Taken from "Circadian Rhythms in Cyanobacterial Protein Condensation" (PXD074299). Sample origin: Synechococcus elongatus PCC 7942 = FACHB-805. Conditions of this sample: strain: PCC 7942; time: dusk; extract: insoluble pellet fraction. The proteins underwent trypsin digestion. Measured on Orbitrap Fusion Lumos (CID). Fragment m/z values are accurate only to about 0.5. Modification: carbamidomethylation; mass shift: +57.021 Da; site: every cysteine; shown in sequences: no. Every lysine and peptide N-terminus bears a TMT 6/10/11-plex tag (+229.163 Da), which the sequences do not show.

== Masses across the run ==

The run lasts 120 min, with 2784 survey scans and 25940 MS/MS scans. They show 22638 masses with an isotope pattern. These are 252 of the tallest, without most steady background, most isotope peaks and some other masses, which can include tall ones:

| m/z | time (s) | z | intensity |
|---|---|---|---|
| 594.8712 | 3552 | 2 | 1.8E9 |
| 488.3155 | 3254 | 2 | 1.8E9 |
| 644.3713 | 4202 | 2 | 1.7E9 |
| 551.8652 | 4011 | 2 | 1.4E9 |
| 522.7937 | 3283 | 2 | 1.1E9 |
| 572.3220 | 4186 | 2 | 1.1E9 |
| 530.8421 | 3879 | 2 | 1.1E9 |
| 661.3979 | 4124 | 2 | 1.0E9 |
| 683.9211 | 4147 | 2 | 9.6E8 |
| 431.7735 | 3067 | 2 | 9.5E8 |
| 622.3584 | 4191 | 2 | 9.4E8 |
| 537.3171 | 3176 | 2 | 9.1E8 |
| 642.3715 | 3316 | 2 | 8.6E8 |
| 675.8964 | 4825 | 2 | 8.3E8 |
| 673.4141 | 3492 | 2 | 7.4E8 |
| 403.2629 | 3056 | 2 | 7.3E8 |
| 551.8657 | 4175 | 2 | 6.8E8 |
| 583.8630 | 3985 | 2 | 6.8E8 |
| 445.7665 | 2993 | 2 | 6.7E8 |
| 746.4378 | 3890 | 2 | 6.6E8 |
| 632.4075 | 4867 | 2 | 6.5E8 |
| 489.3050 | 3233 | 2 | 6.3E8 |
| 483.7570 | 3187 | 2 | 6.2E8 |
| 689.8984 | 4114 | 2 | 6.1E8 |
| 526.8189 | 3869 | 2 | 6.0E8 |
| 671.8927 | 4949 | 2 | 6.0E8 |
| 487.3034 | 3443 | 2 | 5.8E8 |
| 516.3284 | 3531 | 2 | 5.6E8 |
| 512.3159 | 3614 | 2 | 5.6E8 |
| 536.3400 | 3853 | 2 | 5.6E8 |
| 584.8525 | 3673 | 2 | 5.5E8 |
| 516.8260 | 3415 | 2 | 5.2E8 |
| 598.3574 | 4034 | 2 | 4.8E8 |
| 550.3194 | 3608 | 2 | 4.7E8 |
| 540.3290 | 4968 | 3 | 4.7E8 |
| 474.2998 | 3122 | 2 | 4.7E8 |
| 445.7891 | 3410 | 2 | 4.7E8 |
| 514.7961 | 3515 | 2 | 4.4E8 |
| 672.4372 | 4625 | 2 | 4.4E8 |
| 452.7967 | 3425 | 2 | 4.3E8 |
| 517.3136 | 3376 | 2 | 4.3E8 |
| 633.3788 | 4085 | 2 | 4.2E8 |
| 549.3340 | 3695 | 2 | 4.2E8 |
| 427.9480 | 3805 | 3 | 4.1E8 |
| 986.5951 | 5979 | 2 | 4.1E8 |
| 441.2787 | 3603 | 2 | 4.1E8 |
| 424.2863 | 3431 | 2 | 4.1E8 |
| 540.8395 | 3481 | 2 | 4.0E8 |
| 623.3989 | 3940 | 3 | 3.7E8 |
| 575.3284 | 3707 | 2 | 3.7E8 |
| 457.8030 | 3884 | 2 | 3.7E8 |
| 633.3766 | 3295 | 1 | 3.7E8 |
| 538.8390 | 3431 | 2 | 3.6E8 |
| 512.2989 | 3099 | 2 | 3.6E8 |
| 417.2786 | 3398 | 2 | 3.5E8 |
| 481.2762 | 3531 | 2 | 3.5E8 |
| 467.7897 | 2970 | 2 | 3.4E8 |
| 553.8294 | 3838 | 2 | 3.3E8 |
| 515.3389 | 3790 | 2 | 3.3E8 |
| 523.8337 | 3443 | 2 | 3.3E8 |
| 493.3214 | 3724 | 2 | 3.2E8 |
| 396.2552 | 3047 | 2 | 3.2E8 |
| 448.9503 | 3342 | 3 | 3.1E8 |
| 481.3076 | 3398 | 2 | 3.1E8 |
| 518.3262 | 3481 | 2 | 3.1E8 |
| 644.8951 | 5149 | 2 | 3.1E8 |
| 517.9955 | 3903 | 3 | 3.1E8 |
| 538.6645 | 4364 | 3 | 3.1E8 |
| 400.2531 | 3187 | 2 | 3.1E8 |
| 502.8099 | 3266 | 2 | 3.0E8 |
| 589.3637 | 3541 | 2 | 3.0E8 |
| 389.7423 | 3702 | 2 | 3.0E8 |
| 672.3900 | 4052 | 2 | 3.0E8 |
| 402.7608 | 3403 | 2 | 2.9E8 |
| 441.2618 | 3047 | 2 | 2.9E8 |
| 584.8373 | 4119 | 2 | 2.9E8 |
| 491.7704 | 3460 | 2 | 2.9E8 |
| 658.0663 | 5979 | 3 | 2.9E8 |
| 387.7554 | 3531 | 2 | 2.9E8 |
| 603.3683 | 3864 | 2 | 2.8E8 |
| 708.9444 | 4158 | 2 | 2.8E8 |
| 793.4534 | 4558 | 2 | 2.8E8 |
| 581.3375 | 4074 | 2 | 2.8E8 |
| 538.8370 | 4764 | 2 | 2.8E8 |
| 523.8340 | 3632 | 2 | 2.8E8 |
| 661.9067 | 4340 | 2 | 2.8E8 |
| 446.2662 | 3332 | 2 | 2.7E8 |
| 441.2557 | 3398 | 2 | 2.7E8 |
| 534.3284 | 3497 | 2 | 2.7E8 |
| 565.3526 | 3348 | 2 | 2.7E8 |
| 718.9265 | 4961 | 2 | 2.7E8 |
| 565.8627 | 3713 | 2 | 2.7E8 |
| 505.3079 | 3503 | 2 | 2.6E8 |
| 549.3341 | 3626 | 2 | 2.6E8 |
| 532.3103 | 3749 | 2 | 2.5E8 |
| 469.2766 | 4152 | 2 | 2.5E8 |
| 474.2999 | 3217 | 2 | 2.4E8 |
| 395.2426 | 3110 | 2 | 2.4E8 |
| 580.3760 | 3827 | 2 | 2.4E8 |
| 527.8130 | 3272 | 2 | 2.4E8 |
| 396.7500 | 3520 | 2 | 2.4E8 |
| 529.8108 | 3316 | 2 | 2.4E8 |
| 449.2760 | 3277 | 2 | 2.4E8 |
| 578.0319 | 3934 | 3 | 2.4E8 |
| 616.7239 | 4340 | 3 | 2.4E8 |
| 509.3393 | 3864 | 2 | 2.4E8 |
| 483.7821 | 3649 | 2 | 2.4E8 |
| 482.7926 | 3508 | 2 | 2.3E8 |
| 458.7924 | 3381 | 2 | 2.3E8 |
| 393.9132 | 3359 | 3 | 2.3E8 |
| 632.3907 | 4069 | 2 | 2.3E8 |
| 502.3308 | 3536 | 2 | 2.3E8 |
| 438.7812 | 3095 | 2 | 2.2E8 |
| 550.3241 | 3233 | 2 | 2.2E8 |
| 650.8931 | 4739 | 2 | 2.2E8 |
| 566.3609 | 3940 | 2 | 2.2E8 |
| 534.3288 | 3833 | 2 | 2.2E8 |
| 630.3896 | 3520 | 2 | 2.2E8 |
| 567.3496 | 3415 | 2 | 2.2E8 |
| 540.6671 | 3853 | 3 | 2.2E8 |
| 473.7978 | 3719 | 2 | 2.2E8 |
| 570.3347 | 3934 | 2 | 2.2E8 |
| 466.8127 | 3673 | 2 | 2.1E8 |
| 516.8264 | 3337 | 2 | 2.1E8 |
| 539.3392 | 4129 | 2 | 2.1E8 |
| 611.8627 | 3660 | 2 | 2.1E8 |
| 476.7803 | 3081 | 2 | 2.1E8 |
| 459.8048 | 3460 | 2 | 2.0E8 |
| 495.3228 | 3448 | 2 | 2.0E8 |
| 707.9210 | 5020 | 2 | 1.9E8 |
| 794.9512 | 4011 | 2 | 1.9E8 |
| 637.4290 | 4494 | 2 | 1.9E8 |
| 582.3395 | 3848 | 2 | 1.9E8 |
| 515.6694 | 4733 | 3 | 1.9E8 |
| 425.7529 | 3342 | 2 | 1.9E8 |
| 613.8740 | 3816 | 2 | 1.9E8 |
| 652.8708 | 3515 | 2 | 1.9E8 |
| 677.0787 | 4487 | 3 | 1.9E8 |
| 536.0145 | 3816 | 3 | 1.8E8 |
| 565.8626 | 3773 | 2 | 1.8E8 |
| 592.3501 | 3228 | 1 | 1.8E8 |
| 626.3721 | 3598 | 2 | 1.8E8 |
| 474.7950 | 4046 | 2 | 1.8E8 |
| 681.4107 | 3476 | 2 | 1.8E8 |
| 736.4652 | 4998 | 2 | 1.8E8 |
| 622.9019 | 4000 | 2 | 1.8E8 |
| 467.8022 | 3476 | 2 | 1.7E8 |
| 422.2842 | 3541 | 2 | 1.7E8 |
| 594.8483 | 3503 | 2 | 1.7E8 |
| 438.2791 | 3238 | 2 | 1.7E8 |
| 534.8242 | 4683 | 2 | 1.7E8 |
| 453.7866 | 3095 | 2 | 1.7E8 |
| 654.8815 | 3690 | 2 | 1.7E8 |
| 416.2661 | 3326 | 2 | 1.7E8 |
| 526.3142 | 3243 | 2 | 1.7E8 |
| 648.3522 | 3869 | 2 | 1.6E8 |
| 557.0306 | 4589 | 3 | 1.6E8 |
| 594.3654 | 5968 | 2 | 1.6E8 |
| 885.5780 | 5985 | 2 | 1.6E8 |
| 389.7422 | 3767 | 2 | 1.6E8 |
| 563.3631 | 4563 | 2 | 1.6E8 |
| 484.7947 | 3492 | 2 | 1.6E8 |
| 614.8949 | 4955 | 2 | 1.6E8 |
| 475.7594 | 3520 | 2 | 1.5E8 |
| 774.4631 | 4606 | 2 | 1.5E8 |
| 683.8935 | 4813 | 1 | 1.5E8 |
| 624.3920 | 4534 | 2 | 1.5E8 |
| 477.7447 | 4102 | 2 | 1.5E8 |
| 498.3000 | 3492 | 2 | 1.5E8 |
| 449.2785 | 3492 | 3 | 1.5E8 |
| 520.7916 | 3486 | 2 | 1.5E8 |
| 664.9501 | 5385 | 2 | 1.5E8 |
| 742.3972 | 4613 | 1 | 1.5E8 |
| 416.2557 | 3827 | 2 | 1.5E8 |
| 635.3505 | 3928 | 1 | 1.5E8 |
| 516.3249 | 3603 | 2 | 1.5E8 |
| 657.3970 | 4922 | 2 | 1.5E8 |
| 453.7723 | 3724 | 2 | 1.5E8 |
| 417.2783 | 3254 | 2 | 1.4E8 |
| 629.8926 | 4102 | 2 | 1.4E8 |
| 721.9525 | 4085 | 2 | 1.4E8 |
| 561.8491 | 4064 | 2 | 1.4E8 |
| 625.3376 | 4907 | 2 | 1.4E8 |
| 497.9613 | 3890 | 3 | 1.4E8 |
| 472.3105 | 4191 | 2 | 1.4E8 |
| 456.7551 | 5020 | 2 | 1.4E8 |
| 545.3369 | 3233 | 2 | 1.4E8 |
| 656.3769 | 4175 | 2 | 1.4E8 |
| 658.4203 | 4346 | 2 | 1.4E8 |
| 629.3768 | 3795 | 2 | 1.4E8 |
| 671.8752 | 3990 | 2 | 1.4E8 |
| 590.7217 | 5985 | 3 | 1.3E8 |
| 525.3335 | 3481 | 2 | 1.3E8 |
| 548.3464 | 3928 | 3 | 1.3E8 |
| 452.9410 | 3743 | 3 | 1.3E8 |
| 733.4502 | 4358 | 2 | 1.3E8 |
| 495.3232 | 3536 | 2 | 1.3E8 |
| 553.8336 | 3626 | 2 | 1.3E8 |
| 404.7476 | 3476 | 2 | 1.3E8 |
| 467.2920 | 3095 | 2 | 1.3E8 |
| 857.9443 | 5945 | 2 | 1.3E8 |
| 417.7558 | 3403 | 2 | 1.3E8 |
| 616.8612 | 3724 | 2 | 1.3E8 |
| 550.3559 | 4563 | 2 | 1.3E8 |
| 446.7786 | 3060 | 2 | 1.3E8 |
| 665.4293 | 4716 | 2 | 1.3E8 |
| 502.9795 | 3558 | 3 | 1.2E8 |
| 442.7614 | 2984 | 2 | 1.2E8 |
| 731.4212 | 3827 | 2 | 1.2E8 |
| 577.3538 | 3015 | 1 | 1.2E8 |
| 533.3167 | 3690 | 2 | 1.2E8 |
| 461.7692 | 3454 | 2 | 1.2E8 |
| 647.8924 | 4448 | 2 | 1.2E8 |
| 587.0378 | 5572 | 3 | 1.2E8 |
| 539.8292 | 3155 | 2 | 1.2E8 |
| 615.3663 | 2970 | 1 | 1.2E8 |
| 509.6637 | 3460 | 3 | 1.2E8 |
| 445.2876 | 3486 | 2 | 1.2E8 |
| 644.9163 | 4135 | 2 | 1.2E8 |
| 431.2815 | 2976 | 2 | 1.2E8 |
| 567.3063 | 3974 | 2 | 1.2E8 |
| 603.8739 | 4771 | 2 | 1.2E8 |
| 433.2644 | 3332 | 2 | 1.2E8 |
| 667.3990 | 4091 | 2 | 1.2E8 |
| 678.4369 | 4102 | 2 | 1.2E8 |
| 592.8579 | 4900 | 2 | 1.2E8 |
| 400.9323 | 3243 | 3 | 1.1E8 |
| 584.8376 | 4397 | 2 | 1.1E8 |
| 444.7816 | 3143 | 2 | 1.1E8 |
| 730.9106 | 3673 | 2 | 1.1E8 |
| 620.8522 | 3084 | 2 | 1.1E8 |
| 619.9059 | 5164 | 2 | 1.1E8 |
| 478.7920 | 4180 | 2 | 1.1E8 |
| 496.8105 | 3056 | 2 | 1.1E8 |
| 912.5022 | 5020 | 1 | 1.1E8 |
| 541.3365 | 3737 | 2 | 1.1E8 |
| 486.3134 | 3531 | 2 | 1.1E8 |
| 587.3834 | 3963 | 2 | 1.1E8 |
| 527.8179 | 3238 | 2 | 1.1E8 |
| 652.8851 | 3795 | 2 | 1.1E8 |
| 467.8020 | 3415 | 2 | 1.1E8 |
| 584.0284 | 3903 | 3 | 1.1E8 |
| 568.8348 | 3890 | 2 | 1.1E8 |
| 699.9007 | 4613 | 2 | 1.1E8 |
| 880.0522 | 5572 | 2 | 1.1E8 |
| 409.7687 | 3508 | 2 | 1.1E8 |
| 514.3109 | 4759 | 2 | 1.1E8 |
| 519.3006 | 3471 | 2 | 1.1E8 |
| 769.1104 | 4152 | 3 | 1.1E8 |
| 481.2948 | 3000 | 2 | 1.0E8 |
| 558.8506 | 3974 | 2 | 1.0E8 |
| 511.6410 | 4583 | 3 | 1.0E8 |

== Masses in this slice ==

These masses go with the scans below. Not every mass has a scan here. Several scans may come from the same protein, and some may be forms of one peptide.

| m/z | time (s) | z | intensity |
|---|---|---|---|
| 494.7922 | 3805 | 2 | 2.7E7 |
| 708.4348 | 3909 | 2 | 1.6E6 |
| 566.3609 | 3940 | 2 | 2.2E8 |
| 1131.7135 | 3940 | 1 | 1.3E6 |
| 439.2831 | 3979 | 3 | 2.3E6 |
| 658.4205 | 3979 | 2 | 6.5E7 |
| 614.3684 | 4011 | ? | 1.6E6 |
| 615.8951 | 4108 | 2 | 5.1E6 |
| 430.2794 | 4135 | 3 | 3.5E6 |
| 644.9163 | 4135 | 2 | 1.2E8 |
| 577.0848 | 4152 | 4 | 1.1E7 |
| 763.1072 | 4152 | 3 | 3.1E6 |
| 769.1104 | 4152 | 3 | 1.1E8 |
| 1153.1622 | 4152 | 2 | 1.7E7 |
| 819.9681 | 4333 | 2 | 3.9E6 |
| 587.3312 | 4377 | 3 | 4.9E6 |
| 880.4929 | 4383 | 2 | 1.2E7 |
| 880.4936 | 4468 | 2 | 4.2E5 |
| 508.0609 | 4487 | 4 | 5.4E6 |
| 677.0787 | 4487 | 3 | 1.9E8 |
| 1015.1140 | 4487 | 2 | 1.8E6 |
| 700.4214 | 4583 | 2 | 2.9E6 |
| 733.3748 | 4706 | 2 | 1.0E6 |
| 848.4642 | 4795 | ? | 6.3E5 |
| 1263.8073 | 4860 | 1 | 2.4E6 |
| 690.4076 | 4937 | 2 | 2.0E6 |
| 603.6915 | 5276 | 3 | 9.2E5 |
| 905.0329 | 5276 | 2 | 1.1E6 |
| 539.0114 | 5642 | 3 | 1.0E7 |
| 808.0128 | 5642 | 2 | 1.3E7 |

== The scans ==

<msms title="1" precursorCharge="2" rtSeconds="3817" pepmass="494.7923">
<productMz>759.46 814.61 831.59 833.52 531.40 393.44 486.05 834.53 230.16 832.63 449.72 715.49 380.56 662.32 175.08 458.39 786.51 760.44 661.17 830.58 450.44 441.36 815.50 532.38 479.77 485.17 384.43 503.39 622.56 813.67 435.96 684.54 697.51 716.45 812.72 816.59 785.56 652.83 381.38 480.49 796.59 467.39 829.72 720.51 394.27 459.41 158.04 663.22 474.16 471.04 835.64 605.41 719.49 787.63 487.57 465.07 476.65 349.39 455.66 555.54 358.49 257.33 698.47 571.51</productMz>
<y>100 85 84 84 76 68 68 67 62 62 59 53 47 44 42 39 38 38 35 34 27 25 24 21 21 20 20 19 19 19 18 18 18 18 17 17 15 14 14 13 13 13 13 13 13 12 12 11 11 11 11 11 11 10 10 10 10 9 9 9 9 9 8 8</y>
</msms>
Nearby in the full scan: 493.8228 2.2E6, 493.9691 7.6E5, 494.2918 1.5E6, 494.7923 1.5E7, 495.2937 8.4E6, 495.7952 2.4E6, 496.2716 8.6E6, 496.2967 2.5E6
Fragment matches: y1 175.08, b2 384.43, y4-NH3 441.36, y4 458.39, y4 isotope 459.41, p-H2O^2 486.05, a3 503.39, b3 531.40, b3 isotope 532.38, y5 605.41, y6 662.32, y6 isotope 663.22, b5-H2O 697.51, b5-H2O isotope 698.47, b5 715.49, b5 isotope 716.45, b6-H2O 796.59, b6 814.61, b6 isotope 815.50
Best candidate: PGFPSVR
Assignment confidence: 98%

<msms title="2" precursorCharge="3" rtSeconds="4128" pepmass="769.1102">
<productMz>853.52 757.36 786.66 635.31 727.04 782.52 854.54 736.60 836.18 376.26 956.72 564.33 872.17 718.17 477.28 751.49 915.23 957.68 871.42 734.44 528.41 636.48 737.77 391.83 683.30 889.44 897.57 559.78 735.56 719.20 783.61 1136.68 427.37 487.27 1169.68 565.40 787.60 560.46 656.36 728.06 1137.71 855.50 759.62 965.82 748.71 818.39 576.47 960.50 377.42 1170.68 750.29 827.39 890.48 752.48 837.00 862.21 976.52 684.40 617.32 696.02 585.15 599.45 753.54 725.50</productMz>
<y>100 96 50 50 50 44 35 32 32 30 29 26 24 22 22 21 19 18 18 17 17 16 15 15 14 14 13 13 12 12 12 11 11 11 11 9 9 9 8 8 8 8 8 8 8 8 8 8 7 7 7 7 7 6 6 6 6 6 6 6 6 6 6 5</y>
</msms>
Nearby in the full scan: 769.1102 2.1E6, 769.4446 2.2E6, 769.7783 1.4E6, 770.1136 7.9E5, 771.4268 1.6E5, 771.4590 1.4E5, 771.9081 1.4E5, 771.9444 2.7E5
Fragment matches: y1 376.26, y1 isotope 377.42, y2 477.28, b3 487.27, b10-H2O^2 559.78, y3 564.33, y3 isotope 565.40, y9-H2O^2 576.47, y4-H2O 617.32, y4 635.31, y4 isotope 636.48, b5 683.30, b5 isotope 684.40, b13-H2O^2 696.02, y12^2 727.04, y5 734.44, b6 782.52, b6 isotope 783.61, b14^2 786.66, b15^2 836.18, b7 853.52, b7 isotope 854.54, b16^2 871.42, y6 897.57, b17^2 915.23, b18-H2O^2 956.72, b18^2 965.82, b10 1136.68, b10 isotope 1137.71, y9 1169.68, y9 isotope 1170.68
Best candidate: SVAPVVAPSVGTNYVASTK
Assignment confidence: 99%

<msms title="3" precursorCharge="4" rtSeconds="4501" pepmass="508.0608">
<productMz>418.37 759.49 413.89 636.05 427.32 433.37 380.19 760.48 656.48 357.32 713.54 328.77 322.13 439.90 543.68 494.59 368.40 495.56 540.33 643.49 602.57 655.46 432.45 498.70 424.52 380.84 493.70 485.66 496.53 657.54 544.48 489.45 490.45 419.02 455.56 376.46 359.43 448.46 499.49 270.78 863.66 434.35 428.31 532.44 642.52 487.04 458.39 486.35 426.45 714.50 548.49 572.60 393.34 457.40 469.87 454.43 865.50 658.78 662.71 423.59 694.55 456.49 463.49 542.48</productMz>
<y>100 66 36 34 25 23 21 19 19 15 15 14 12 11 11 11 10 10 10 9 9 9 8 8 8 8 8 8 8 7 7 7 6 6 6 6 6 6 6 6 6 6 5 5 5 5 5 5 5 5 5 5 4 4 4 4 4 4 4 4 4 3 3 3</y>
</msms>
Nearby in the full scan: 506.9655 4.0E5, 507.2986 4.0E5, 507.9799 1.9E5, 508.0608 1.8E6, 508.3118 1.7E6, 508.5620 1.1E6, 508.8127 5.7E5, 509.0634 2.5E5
Fragment matches: y7^2 380.19, b6^2 413.89, y10^3 439.90, y9^2 602.57, b8^2 636.05, b4 642.52, y11^2 694.55, b5 713.54, b5 isotope 714.50, y7 759.49, y7 isotope 760.48
Best candidate: VEIAAISKPGFPSVR
Assignment confidence: 99%

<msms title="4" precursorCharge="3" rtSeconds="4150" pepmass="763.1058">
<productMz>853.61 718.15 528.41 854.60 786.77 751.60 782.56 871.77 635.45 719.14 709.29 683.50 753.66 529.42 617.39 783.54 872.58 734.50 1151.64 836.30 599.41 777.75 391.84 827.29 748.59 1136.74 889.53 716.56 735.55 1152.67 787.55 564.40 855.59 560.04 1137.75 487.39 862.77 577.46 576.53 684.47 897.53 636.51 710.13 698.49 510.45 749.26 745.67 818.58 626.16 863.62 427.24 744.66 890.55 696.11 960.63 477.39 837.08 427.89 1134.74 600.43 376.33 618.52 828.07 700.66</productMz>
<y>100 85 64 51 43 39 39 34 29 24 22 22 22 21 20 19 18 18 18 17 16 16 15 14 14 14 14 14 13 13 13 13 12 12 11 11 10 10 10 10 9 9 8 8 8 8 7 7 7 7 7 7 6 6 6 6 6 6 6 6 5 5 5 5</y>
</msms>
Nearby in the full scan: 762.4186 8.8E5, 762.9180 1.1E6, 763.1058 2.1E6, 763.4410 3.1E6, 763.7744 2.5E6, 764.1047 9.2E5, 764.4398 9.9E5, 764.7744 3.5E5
Against scan 2, the neutral mass is about 18.01 Da lighter. The peaks in common include scan 2's b7, b10, y1, y2, y3, y4, y5 and y6. Shifted by that mass, divided by the ion's charge: that scan's b14^2 to 777.75, b15^2 to 827.29, b16^2 to 862.77, y9 to 1151.64, y12^2 to 718.15.
Fragment matches: y1 376.33, y2 477.39, b3 487.39, b9-H2O^2 510.45, b10-H2O^2 560.04, y3 564.40, y9^2 576.53, y10^2 626.16, y4 635.45, y4 isotope 636.51, b5 683.50, b5 isotope 684.47, b13^2 696.11, y12^2 718.15, y5 734.50, y13^2 753.66, b14^2 777.75, b6 782.56, b6 isotope 783.54, b15^2 827.29, b7 853.61, b7 isotope 854.60, b16^2 862.77, y6 897.53, y9-NH3 1134.74, b10 1136.74, b10 isotope 1137.75, y9 1151.64, y9 isotope 1152.67
Best candidate: SVAPVVAPSVGT(-h2o)NYVASTK
Assignment confidence: 75%
Other possibilities: SVAPVVAPS(-h2o)VGTNYVASTK, probability 10%; none of these, probability 15%

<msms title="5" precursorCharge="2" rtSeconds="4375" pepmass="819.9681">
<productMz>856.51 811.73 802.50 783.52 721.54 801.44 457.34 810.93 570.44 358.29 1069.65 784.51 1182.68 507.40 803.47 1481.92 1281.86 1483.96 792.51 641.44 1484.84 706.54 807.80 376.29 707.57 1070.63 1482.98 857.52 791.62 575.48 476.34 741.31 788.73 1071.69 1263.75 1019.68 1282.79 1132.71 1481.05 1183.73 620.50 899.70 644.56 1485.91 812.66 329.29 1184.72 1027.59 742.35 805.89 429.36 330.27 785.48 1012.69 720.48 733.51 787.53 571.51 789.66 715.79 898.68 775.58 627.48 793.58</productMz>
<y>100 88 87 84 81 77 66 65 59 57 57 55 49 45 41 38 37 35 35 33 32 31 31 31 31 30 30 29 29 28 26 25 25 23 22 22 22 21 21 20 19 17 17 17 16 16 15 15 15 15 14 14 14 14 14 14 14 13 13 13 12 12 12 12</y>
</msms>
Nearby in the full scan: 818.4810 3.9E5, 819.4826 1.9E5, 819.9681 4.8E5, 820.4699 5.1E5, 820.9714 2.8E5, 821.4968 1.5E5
Fragment matches: b1 358.29, y1 376.29, a2 429.36, b2 457.34, y2 507.40, b3 570.44, b3 isotope 571.51, y3 620.50, b4 627.48, y9^2 641.44, y4 783.52, p-H2O^2 810.93, b6 856.51, b6 isotope 857.52, y5 898.68, y6 1012.69, b7 1019.68, y7 1069.65, y7 isotope 1070.63, b8 1132.71, y8 1182.68, y8 isotope 1183.73, b9 1263.75, y9 1281.86, y9 isotope 1282.79
Best candidate: QVLGNDYIMK
Assignment confidence: 99%

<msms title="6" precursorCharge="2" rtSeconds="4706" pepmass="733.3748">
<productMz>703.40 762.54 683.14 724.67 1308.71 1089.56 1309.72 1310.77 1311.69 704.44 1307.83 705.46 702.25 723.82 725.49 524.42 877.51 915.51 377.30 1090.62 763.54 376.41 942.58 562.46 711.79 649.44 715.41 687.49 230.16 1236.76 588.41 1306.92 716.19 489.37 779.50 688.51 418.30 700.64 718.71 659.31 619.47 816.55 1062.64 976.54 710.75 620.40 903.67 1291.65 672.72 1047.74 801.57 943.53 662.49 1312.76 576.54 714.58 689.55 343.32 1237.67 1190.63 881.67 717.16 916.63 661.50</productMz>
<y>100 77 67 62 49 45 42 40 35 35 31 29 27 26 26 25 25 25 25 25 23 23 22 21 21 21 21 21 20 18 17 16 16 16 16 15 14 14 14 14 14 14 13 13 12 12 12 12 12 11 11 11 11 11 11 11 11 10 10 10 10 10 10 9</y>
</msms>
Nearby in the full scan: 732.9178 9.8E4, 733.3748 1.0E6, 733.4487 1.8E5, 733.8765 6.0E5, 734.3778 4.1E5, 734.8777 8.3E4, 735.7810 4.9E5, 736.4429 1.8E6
Fragment matches: b1 377.30, b2 524.42, b3 687.49, p-H2O^2 724.67, y6 779.50, b4 801.57, b5 915.51, b5 isotope 916.63, y7 942.58, y7 isotope 943.53, b6 1062.64, y8 1089.56, y8 isotope 1090.62, b7 1190.63, b8 1291.65
Best candidate: FFYNNFQTR
Assignment confidence: 99%

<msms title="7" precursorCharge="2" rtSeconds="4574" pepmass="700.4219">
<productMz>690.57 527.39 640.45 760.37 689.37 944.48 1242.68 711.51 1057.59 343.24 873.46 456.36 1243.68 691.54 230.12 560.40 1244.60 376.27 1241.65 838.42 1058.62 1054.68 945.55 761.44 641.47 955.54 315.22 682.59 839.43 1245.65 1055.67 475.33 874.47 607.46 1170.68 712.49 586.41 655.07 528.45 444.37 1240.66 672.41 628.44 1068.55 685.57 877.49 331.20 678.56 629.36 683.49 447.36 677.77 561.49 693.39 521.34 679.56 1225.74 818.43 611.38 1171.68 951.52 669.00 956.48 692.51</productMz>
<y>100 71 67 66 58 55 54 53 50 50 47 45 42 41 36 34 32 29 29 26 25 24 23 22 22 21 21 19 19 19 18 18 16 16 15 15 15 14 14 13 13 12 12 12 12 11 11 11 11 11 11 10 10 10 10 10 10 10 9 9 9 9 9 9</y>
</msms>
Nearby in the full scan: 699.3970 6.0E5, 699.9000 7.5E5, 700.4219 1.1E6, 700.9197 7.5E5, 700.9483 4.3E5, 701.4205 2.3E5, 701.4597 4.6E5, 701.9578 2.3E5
Fragment matches: a1 315.22, b1 343.24, b2 456.36, b3 527.39, b3 isotope 528.45, b4 640.45, b4 isotope 641.47, y6 689.37, b5-H2O 693.39, b5 711.51, b5 isotope 712.49, y7 760.37, y7 isotope 761.44, y8 873.46, y8 isotope 874.47, b7-H2O 877.49, y9 944.48, y9 isotope 945.55, y10 1057.59, y10 isotope 1058.62, b10 1225.74
Best candidate: LLAIAPSGCLR
Assignment confidence: 90%

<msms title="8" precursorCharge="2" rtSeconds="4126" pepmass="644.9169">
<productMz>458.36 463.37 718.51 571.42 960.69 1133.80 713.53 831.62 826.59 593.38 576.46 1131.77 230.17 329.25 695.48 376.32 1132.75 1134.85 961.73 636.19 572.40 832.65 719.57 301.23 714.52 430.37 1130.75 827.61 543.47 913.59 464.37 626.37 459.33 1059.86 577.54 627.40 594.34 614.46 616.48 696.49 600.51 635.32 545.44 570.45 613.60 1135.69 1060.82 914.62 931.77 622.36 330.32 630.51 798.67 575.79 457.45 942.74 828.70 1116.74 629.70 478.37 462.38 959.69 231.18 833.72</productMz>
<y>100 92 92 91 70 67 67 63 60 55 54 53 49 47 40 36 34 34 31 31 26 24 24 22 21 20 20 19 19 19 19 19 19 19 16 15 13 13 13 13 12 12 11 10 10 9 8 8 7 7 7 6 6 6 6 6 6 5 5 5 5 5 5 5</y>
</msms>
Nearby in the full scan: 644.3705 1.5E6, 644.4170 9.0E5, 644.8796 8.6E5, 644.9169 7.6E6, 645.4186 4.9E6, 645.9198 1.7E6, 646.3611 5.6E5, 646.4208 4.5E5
Fragment matches: a1 301.23, b1 329.25, y1 376.32, a2 430.37, b2 458.36, b2 isotope 459.33, y2 463.37, y2 isotope 464.37, a3 543.47, b3 571.42, b3 isotope 572.40, y3 576.46, y3 isotope 577.54, a4 614.46, y4-NH3 630.51, p-H2O^2 636.19, b5-H2O 695.48, b5-H2O isotope 696.49, b5 713.53, b5 isotope 714.52, y5 718.51, y5 isotope 719.57, a6 798.67, b6 826.59, b6 isotope 827.61, y6 831.62, y6 isotope 832.65, b7 913.59, b7 isotope 914.62, y7-H2O 942.74, y7 960.69, y7 isotope 961.73
Best candidate: VEIAAISK
Assignment confidence: 99%

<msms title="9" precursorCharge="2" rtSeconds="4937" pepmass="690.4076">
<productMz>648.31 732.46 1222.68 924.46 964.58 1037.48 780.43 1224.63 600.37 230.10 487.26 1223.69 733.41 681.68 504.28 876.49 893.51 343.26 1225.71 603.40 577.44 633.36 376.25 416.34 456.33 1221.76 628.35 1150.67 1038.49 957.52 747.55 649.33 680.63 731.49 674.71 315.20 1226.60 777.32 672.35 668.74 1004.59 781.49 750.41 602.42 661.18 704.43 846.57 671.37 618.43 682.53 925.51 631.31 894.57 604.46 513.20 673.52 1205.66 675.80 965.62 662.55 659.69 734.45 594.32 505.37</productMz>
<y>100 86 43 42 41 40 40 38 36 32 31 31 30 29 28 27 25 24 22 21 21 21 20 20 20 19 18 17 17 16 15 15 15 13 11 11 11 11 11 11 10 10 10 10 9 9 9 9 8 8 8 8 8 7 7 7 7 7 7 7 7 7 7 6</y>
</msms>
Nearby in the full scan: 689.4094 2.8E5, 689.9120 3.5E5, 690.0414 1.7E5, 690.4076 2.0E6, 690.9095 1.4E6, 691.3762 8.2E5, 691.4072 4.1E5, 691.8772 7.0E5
Fragment matches: y1 376.25, b1 416.34, b2 487.26, y2 504.28, y2 isotope 505.37, b3 600.37, y3 633.36, p-H2O^2 681.68, b4 747.55, y4 780.43, y4 isotope 781.49, b5 876.49, y5 893.51, y5 isotope 894.57, y6 964.58, y6 isotope 965.62, b6 1004.59
Best candidate: WALFEQK
Assignment confidence: 99%

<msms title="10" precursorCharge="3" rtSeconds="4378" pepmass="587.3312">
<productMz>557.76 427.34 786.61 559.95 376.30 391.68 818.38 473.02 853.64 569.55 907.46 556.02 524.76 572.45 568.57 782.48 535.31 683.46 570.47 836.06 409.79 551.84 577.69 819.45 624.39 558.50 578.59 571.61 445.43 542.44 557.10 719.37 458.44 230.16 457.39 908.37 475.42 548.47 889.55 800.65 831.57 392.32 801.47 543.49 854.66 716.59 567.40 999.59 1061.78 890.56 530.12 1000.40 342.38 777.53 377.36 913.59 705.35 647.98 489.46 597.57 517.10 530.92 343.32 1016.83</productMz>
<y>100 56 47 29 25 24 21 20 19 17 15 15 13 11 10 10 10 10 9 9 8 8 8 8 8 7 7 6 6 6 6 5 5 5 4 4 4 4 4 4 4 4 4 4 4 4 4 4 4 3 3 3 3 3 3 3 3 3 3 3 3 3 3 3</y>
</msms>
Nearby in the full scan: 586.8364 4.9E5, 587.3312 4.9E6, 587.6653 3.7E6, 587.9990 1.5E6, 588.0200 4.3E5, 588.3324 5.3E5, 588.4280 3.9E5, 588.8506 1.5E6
Compared with scan 2, this peptide measures about 545.34 Da lighter. Shared peaks include that scan's b5, b6, b7, b14^2 and b15^2. Moved by the same mass: scan 2's y9 to 624.39 (y6 here).
Fragment matches: b7^2 427.34, b10-H2O^2 559.95, y6 624.39, b12^2 647.98, b5 683.46, y7-H2O 705.35, b6 782.48, b14^2 786.61, b15^2 836.06, b7 853.64, b7 isotope 854.66, y9 907.46, y9 isotope 908.37
Best candidate: SVAPVVAPSVGTNYVA
Assignment confidence: 90%

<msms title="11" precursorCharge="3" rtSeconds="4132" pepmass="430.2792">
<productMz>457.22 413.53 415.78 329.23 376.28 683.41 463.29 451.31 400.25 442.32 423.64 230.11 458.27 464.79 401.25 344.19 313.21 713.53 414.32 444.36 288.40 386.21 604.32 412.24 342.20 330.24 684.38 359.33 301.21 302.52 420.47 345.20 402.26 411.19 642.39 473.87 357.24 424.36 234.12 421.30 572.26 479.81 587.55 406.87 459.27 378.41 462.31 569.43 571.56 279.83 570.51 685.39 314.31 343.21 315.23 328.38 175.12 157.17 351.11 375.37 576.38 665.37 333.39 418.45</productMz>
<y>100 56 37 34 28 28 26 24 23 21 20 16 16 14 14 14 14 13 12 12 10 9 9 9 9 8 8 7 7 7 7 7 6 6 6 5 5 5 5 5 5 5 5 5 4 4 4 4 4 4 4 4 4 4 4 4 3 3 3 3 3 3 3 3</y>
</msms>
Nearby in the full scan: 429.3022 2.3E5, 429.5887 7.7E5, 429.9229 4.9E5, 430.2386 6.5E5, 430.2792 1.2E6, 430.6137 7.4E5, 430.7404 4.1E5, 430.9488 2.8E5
The same neutral mass as scan 8, in a different charge state and at about the same time. The peaks in common include scan 8's b1, b5, y1, y2 and y3.
Fragment matches: a1 301.21, b1 329.23, b5^2 357.24, y1 376.28, b6^2 413.53, y6^2 415.78, b7^2 457.22, y2 463.29, y3 576.38, b4 642.39, b5 713.53
Best candidate: VEIAAISK
Assignment confidence: 99%

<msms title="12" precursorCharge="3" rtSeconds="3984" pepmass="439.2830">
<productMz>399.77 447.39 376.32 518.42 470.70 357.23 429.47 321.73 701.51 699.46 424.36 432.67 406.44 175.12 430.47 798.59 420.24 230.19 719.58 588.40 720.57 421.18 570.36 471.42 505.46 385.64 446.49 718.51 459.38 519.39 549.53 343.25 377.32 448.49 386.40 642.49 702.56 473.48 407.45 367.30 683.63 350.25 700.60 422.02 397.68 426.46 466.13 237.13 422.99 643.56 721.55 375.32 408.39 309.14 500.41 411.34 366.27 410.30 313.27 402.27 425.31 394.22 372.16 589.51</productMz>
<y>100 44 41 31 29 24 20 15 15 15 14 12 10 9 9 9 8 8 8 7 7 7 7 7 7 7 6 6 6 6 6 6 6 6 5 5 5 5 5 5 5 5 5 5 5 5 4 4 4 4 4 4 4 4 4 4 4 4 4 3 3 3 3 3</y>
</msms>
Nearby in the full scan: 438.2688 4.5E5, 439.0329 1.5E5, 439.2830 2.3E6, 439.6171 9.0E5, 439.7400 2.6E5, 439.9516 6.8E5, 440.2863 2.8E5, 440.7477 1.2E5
Fragment matches: b1 343.25, y1 376.32, y1 isotope 377.32, b5^2 399.77, b2-H2O 424.36, b2-H2O isotope 425.31, y2 447.39, y2 isotope 448.49, b7^2 470.70, y3-H2O 500.41, y3 518.42, y3 isotope 519.39, b3 570.36, b4 699.46, b4 isotope 700.60, b5 798.59
Best candidate: LVQEVAAK
Assignment confidence: 99%

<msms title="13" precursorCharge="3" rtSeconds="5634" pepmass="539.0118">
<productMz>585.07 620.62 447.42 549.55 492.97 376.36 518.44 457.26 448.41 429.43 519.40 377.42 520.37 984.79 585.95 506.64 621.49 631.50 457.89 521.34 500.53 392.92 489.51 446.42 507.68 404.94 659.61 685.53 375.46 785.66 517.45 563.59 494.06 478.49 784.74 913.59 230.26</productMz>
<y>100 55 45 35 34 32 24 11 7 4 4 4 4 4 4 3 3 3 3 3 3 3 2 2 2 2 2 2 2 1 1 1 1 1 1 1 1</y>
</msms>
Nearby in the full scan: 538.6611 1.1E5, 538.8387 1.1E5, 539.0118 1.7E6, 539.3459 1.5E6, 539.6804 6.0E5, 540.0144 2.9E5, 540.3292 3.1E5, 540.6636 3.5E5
Fragment matches: y1 376.36, y1 isotope 377.42, b6^2 392.92, y2-H2O 429.43, y2 447.42, b8^2 492.97, y3 518.44, y3 isotope 519.40, b9^2 549.55, b10^2 585.07, b11^2 620.62, y4 631.50, b7 913.59, b8 984.79
Best candidate: AVATLVEAIAAK
Assignment confidence: 99%

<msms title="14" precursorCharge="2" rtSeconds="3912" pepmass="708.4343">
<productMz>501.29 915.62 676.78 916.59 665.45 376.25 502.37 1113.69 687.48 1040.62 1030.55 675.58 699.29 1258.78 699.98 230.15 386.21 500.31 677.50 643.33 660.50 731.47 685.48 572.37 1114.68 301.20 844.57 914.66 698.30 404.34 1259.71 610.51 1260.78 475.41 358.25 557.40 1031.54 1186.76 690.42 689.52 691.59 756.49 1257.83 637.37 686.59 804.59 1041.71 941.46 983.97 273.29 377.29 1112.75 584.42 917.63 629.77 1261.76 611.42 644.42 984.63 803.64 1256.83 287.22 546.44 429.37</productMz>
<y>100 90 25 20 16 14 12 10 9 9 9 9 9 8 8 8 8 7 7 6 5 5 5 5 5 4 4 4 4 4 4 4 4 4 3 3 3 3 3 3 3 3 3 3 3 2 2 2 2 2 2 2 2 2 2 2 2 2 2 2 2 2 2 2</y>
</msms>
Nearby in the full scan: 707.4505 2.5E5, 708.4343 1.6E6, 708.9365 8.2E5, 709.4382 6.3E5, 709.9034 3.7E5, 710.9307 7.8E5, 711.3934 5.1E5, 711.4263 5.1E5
Fragment matches: b1 287.22, y1 376.25, y1 isotope 377.29, b2 386.21, y2 475.41, b3 501.29, b3 isotope 502.37, y3 546.44, b4 572.37, y4-NH3 643.33, y4-NH3 isotope 644.42, y4 660.50, b5 685.48, b5 isotope 686.59, p-H2O^2 699.29, y5 731.47, b6 756.49, y6 844.57, y7 915.62, y7 isotope 916.59, b8 941.46, y8 1030.55, y8 isotope 1031.54, b9 1040.62, b9 isotope 1041.71, y9-NH3 1112.75
Best candidate: GVN(deam)ALANAVK
Assignment confidence: 95%

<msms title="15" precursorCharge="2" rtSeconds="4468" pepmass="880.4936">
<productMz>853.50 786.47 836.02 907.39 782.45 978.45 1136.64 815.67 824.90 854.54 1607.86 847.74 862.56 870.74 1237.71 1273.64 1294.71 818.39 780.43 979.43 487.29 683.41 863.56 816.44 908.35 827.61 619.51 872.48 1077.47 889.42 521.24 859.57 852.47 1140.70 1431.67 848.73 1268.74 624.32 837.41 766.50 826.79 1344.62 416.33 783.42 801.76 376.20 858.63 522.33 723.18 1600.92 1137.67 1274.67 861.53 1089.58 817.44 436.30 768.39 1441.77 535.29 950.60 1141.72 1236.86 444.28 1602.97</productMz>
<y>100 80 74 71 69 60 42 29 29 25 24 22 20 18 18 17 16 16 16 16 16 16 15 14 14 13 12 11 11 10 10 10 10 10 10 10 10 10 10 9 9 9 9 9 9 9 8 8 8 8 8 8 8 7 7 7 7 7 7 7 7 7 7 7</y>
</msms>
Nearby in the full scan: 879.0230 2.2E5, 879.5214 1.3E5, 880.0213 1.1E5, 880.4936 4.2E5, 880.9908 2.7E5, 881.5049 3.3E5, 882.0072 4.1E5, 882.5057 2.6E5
The same neutral mass as scan 10, in a different charge state. Recurring here: scan 10's b5, b6, b7, y6 and y9.
Fragment matches: b2 416.33, b3 487.29, y6 624.32, b5 683.41, b6 782.45, b6 isotope 783.42, b7 853.50, b7 isotope 854.54, y9-H2O 889.42, y9 907.39, y9 isotope 908.35, b8 950.60, y10 978.45, y10 isotope 979.43, y11 1077.47, b10 1136.64, b10 isotope 1137.67, y13 1273.64, y13 isotope 1274.67, b12 1294.71, y14 1344.62
Best candidate: SVAPVVAPSVGTNYVA
Assignment confidence: 98%

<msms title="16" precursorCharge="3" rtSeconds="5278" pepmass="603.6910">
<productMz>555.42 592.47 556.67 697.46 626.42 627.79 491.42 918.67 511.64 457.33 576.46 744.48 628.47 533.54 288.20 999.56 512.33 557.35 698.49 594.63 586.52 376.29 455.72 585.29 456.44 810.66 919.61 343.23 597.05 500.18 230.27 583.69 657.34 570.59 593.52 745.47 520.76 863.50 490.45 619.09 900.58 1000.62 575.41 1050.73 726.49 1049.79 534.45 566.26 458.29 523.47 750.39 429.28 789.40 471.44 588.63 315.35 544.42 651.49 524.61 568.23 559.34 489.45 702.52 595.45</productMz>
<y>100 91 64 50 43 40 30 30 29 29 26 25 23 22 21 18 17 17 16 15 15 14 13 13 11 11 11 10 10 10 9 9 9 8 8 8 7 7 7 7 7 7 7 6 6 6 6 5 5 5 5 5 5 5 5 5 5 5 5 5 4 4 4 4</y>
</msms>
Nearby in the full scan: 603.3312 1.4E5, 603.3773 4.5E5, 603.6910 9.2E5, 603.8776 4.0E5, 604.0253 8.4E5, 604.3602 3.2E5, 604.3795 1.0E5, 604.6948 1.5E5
Fragment matches: a1 315.35, b1 343.23, b2 471.44, b7-H2O^2 491.42, b7^2 500.18, y11^2 533.54, y5 555.42, b9^2 592.47, y6 626.42, b10^2 627.79, b3 657.34, y7 697.46, y7 isotope 698.49, b4-H2O 726.49, b4 744.48, b4 isotope 745.47, b13^2 789.40, y8 810.66, a6 900.58, b7 999.56, b7 isotope 1000.62
Best candidate: IQWSPSAIAAPILGR
Assignment confidence: 99%

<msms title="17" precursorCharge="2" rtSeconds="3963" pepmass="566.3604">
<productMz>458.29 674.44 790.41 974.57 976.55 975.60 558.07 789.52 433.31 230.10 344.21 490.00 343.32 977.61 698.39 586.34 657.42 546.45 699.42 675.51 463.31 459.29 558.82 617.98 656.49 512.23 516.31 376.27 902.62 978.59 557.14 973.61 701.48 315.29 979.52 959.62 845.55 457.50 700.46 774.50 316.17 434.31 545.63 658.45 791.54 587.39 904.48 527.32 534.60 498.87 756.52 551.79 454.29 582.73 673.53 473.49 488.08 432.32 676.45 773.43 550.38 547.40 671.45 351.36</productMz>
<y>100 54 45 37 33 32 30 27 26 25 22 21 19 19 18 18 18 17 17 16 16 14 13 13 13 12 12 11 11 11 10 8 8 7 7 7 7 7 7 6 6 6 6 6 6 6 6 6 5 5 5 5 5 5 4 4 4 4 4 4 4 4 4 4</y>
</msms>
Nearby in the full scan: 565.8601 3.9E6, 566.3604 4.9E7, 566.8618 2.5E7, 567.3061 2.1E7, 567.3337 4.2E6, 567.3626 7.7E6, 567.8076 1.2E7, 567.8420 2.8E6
Fragment matches: a1 315.29, b1 343.32, y1 376.27, y2 433.31, y2 isotope 434.31, b3 457.50, y3 546.45, y3 isotope 547.40, b4 586.34, b4 isotope 587.39, y4-H2O 657.42, a5 671.45, y4 675.51, y4 isotope 676.45, b6 756.52, y6 789.52
Best candidate: LGGEIGK
Assignment confidence: 95%

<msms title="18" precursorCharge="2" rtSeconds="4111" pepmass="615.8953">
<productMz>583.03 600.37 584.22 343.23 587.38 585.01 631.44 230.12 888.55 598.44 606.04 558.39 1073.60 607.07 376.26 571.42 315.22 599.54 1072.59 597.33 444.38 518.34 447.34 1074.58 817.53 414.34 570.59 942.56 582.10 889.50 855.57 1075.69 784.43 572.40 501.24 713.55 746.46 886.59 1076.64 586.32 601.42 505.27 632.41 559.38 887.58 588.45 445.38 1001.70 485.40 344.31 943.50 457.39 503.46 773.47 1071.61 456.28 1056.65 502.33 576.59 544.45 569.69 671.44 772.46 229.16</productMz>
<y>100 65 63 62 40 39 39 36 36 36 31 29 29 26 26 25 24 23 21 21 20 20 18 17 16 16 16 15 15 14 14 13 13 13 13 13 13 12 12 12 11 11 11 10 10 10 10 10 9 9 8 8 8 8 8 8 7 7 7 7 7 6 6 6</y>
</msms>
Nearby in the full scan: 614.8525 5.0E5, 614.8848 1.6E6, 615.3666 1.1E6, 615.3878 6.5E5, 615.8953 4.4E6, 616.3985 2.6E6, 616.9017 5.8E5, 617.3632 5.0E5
Fragment matches: a1 315.22, b1 343.23, y1 376.26, b2 414.34, y2 447.34, a3 457.39, b3 485.40, y3 518.34, b4 600.37, b4 isotope 601.42, y4 631.44, y4 isotope 632.41, b5 713.55, y5 746.46, b6 784.43, y6 817.53, b7 855.57, y7 888.55, y7 isotope 889.50
Best candidate: LAAN(deam)LAAK
Assignment confidence: 99%

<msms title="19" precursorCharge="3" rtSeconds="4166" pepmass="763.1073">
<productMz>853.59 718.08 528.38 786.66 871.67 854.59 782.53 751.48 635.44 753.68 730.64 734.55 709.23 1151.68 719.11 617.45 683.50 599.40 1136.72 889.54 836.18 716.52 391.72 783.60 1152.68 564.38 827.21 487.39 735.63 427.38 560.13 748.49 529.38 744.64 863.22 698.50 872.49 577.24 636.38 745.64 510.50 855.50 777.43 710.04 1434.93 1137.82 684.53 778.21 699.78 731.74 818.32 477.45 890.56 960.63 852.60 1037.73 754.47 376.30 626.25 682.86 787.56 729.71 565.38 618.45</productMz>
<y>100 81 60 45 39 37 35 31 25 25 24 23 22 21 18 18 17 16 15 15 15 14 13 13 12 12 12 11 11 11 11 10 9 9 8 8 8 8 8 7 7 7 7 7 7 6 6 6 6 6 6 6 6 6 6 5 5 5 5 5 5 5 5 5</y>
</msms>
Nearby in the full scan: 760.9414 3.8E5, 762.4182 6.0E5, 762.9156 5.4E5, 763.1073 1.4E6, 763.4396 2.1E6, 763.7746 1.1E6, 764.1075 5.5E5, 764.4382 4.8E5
Fragment matches: none
Best candidate: none found

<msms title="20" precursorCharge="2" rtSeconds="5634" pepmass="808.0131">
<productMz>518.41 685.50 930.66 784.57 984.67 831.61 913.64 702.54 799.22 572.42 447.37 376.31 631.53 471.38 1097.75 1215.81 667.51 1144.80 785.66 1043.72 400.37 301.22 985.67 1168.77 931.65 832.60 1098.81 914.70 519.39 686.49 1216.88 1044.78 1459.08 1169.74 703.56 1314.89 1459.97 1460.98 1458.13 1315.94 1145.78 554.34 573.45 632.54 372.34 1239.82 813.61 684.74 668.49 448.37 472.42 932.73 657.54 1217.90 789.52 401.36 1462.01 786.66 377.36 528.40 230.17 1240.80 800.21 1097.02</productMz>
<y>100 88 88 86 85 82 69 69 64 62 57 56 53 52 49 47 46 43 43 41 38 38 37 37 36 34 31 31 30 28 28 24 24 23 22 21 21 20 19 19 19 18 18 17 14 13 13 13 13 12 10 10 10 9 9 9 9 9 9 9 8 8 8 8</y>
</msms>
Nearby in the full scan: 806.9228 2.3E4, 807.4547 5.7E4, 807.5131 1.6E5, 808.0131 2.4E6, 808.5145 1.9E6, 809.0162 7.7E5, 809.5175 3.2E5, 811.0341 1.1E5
The same neutral mass as scan 13, in a different charge state and at about the same time. The peaks in common include scan 13's b7, b8, y1, y2, y3 and y4.
Fragment matches: b1 301.22, a2 372.34, y1 376.31, y1 isotope 377.36, b2 400.37, b2 isotope 401.36, y2 447.37, y2 isotope 448.37, b3 471.38, b3 isotope 472.42, y3 518.41, y3 isotope 519.39, b4-H2O 554.34, b4 572.42, b4 isotope 573.45, y4 631.53, y4 isotope 632.54, a5 657.54, b5-H2O 667.51, b5-H2O isotope 668.49, b5 685.50, b5 isotope 686.49, y5 702.54, y5 isotope 703.56, b6 784.57, b6 isotope 785.66, p-H2O^2 799.22, y6-H2O 813.61, y6 831.61, y6 isotope 832.60, b7 913.64, b7 isotope 914.70, y7 930.66, y7 isotope 931.65, b8 984.67, b8 isotope 985.67, y8 1043.72, y8 isotope 1044.78, b9 1097.75, b9 isotope 1098.81, y9 1144.80, y9 isotope 1145.78, b10 1168.77, b10 isotope 1169.74, y10 1215.81, y10 isotope 1216.88, b11 1239.82, b11 isotope 1240.80, y11 1314.89, y11 isotope 1315.94
Best candidate: AVATLVEAIAAK
Assignment confidence: 99%

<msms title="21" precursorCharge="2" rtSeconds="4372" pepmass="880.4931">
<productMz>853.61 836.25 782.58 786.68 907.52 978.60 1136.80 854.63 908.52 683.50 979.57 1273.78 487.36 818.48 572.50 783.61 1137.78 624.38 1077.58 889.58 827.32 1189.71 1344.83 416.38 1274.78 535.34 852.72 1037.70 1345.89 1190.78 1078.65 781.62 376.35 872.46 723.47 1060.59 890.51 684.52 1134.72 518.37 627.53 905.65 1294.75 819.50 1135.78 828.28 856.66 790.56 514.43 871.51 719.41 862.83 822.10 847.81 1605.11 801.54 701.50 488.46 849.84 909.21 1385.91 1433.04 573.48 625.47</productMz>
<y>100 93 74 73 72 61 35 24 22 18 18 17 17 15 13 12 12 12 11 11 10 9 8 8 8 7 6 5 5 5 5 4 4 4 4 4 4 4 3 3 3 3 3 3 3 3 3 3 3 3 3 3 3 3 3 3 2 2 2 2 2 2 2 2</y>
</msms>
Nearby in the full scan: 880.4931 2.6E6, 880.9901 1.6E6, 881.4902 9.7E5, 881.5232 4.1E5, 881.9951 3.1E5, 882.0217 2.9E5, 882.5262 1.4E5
Same neutral mass as scan 10, in a different charge state and at about the same time. Recurring here: scan 10's b5, b6, b7, y6 and y9.
Fragment matches: b2 416.38, b3 487.36, b3 isotope 488.46, y6 624.38, y6 isotope 625.47, b5 683.50, b5 isotope 684.52, y7 723.47, b6 782.58, b6 isotope 783.61, b7 853.61, b7 isotope 854.63, y9-H2O 889.58, y9 907.52, y9 isotope 908.52, y10 978.60, y10 isotope 979.57, b9 1037.70, y11-NH3 1060.59, y11 1077.58, y11 isotope 1078.65, b10 1136.80, b10 isotope 1137.78, y13 1273.78, y13 isotope 1274.78, b12 1294.75, y14 1344.83, y14 isotope 1345.89
Best candidate: SVAPVVAPSVGTNYVA
Assignment confidence: 99%

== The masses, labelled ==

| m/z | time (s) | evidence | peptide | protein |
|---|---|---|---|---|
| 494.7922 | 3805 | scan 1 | PGFPSVR | Phycobilisome rod linker polypeptide (Q31PD9) |
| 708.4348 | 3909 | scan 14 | GVN(deam)ALANAVK | groEL2 |
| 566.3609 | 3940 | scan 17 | LGGEIGK | mnmG |
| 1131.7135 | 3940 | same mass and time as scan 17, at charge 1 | LGGEIGK | mnmG |
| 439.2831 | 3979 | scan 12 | LVQEVAAK | groEL2 |
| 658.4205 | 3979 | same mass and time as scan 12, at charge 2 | LVQEVAAK | groEL2 |
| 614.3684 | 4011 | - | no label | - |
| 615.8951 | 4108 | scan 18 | LAAN(deam)LAAK | Phycobilisome rod linker polypeptide (Q31PD9) |
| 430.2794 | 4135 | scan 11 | VEIAAISK | Phycobilisome rod linker polypeptide (Q31PD9) |
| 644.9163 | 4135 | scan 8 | VEIAAISK | Phycobilisome rod linker polypeptide (Q31PD9) |
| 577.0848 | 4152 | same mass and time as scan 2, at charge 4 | SVAPVVAPSVGTNYVASTK | Phycobilisome rod linker polypeptide (Q31PD9) |
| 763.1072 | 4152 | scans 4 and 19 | SVAPVVAPSVGT(-h2o)NYVASTK (site uncertain) | Phycobilisome rod linker polypeptide (Q31PD9) |
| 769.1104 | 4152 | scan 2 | SVAPVVAPSVGTNYVASTK | Phycobilisome rod linker polypeptide (Q31PD9) |
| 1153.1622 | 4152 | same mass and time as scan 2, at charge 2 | SVAPVVAPSVGTNYVASTK | Phycobilisome rod linker polypeptide (Q31PD9) |
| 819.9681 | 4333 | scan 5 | QVLGNDYIMK | Phycobilisome rod linker polypeptide (Q31PD9) |
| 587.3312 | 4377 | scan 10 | SVAPVVAPSVGTNYVA | Phycobilisome rod linker polypeptide (Q31PD9) |
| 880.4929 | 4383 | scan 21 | SVAPVVAPSVGTNYVA | Phycobilisome rod linker polypeptide (Q31PD9) |
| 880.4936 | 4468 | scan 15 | SVAPVVAPSVGTNYVA | Phycobilisome rod linker polypeptide (Q31PD9) |
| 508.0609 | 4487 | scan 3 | VEIAAISKPGFPSVR | Phycobilisome rod linker polypeptide (Q31PD9) |
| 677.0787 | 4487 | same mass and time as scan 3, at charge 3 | VEIAAISKPGFPSVR | Phycobilisome rod linker polypeptide (Q31PD9) |
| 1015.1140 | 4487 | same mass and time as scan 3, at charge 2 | VEIAAISKPGFPSVR | Phycobilisome rod linker polypeptide (Q31PD9) |
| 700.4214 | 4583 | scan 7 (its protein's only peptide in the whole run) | LLAIAPSGCLR | LD-carboxypeptidase (Q31LS6) (rests on one peptide) |
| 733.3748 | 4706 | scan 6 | FFYNNFQTR | Phycobilisome rod linker polypeptide (Q31PD9) |
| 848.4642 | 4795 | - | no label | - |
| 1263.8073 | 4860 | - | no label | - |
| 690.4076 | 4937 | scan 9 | WALFEQK | mnmG |
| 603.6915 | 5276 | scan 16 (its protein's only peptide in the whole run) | IQWSPSAIAAPILGR | raf1 (rests on one peptide) |
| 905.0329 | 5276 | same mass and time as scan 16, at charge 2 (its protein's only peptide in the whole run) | IQWSPSAIAAPILGR | raf1 (rests on one peptide) |
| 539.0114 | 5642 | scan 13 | AVATLVEAIAAK | groEL2 |
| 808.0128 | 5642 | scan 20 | AVATLVEAIAAK | groEL2 |

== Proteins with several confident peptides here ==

- Scans 1, 2, 3, 4, 5, 6, 8, 10, 11, 15, 18 and 21: 8 peptides of Phycobilisome rod linker polypeptide (Synpcc7942_1050, Q31PD9). These scans cover residues 42-51, 86-94, 190-216 and 240-254 of its 289 residues.
- Scans 9 and 17: 2 peptides of tRNA uridine 5-carboxymethylaminomethyl modification enzyme MnmG (mnmG, Q31KG6). These scans cover residues 66-72 and 464-470 of its 635 residues.
- Scans 12, 13, 14 and 20: 3 peptides of Chaperonin GroEL 2 (groEL2, Q5N3T6). These scans cover residues 18-27, 72-79 and 122-133 of its 555 residues.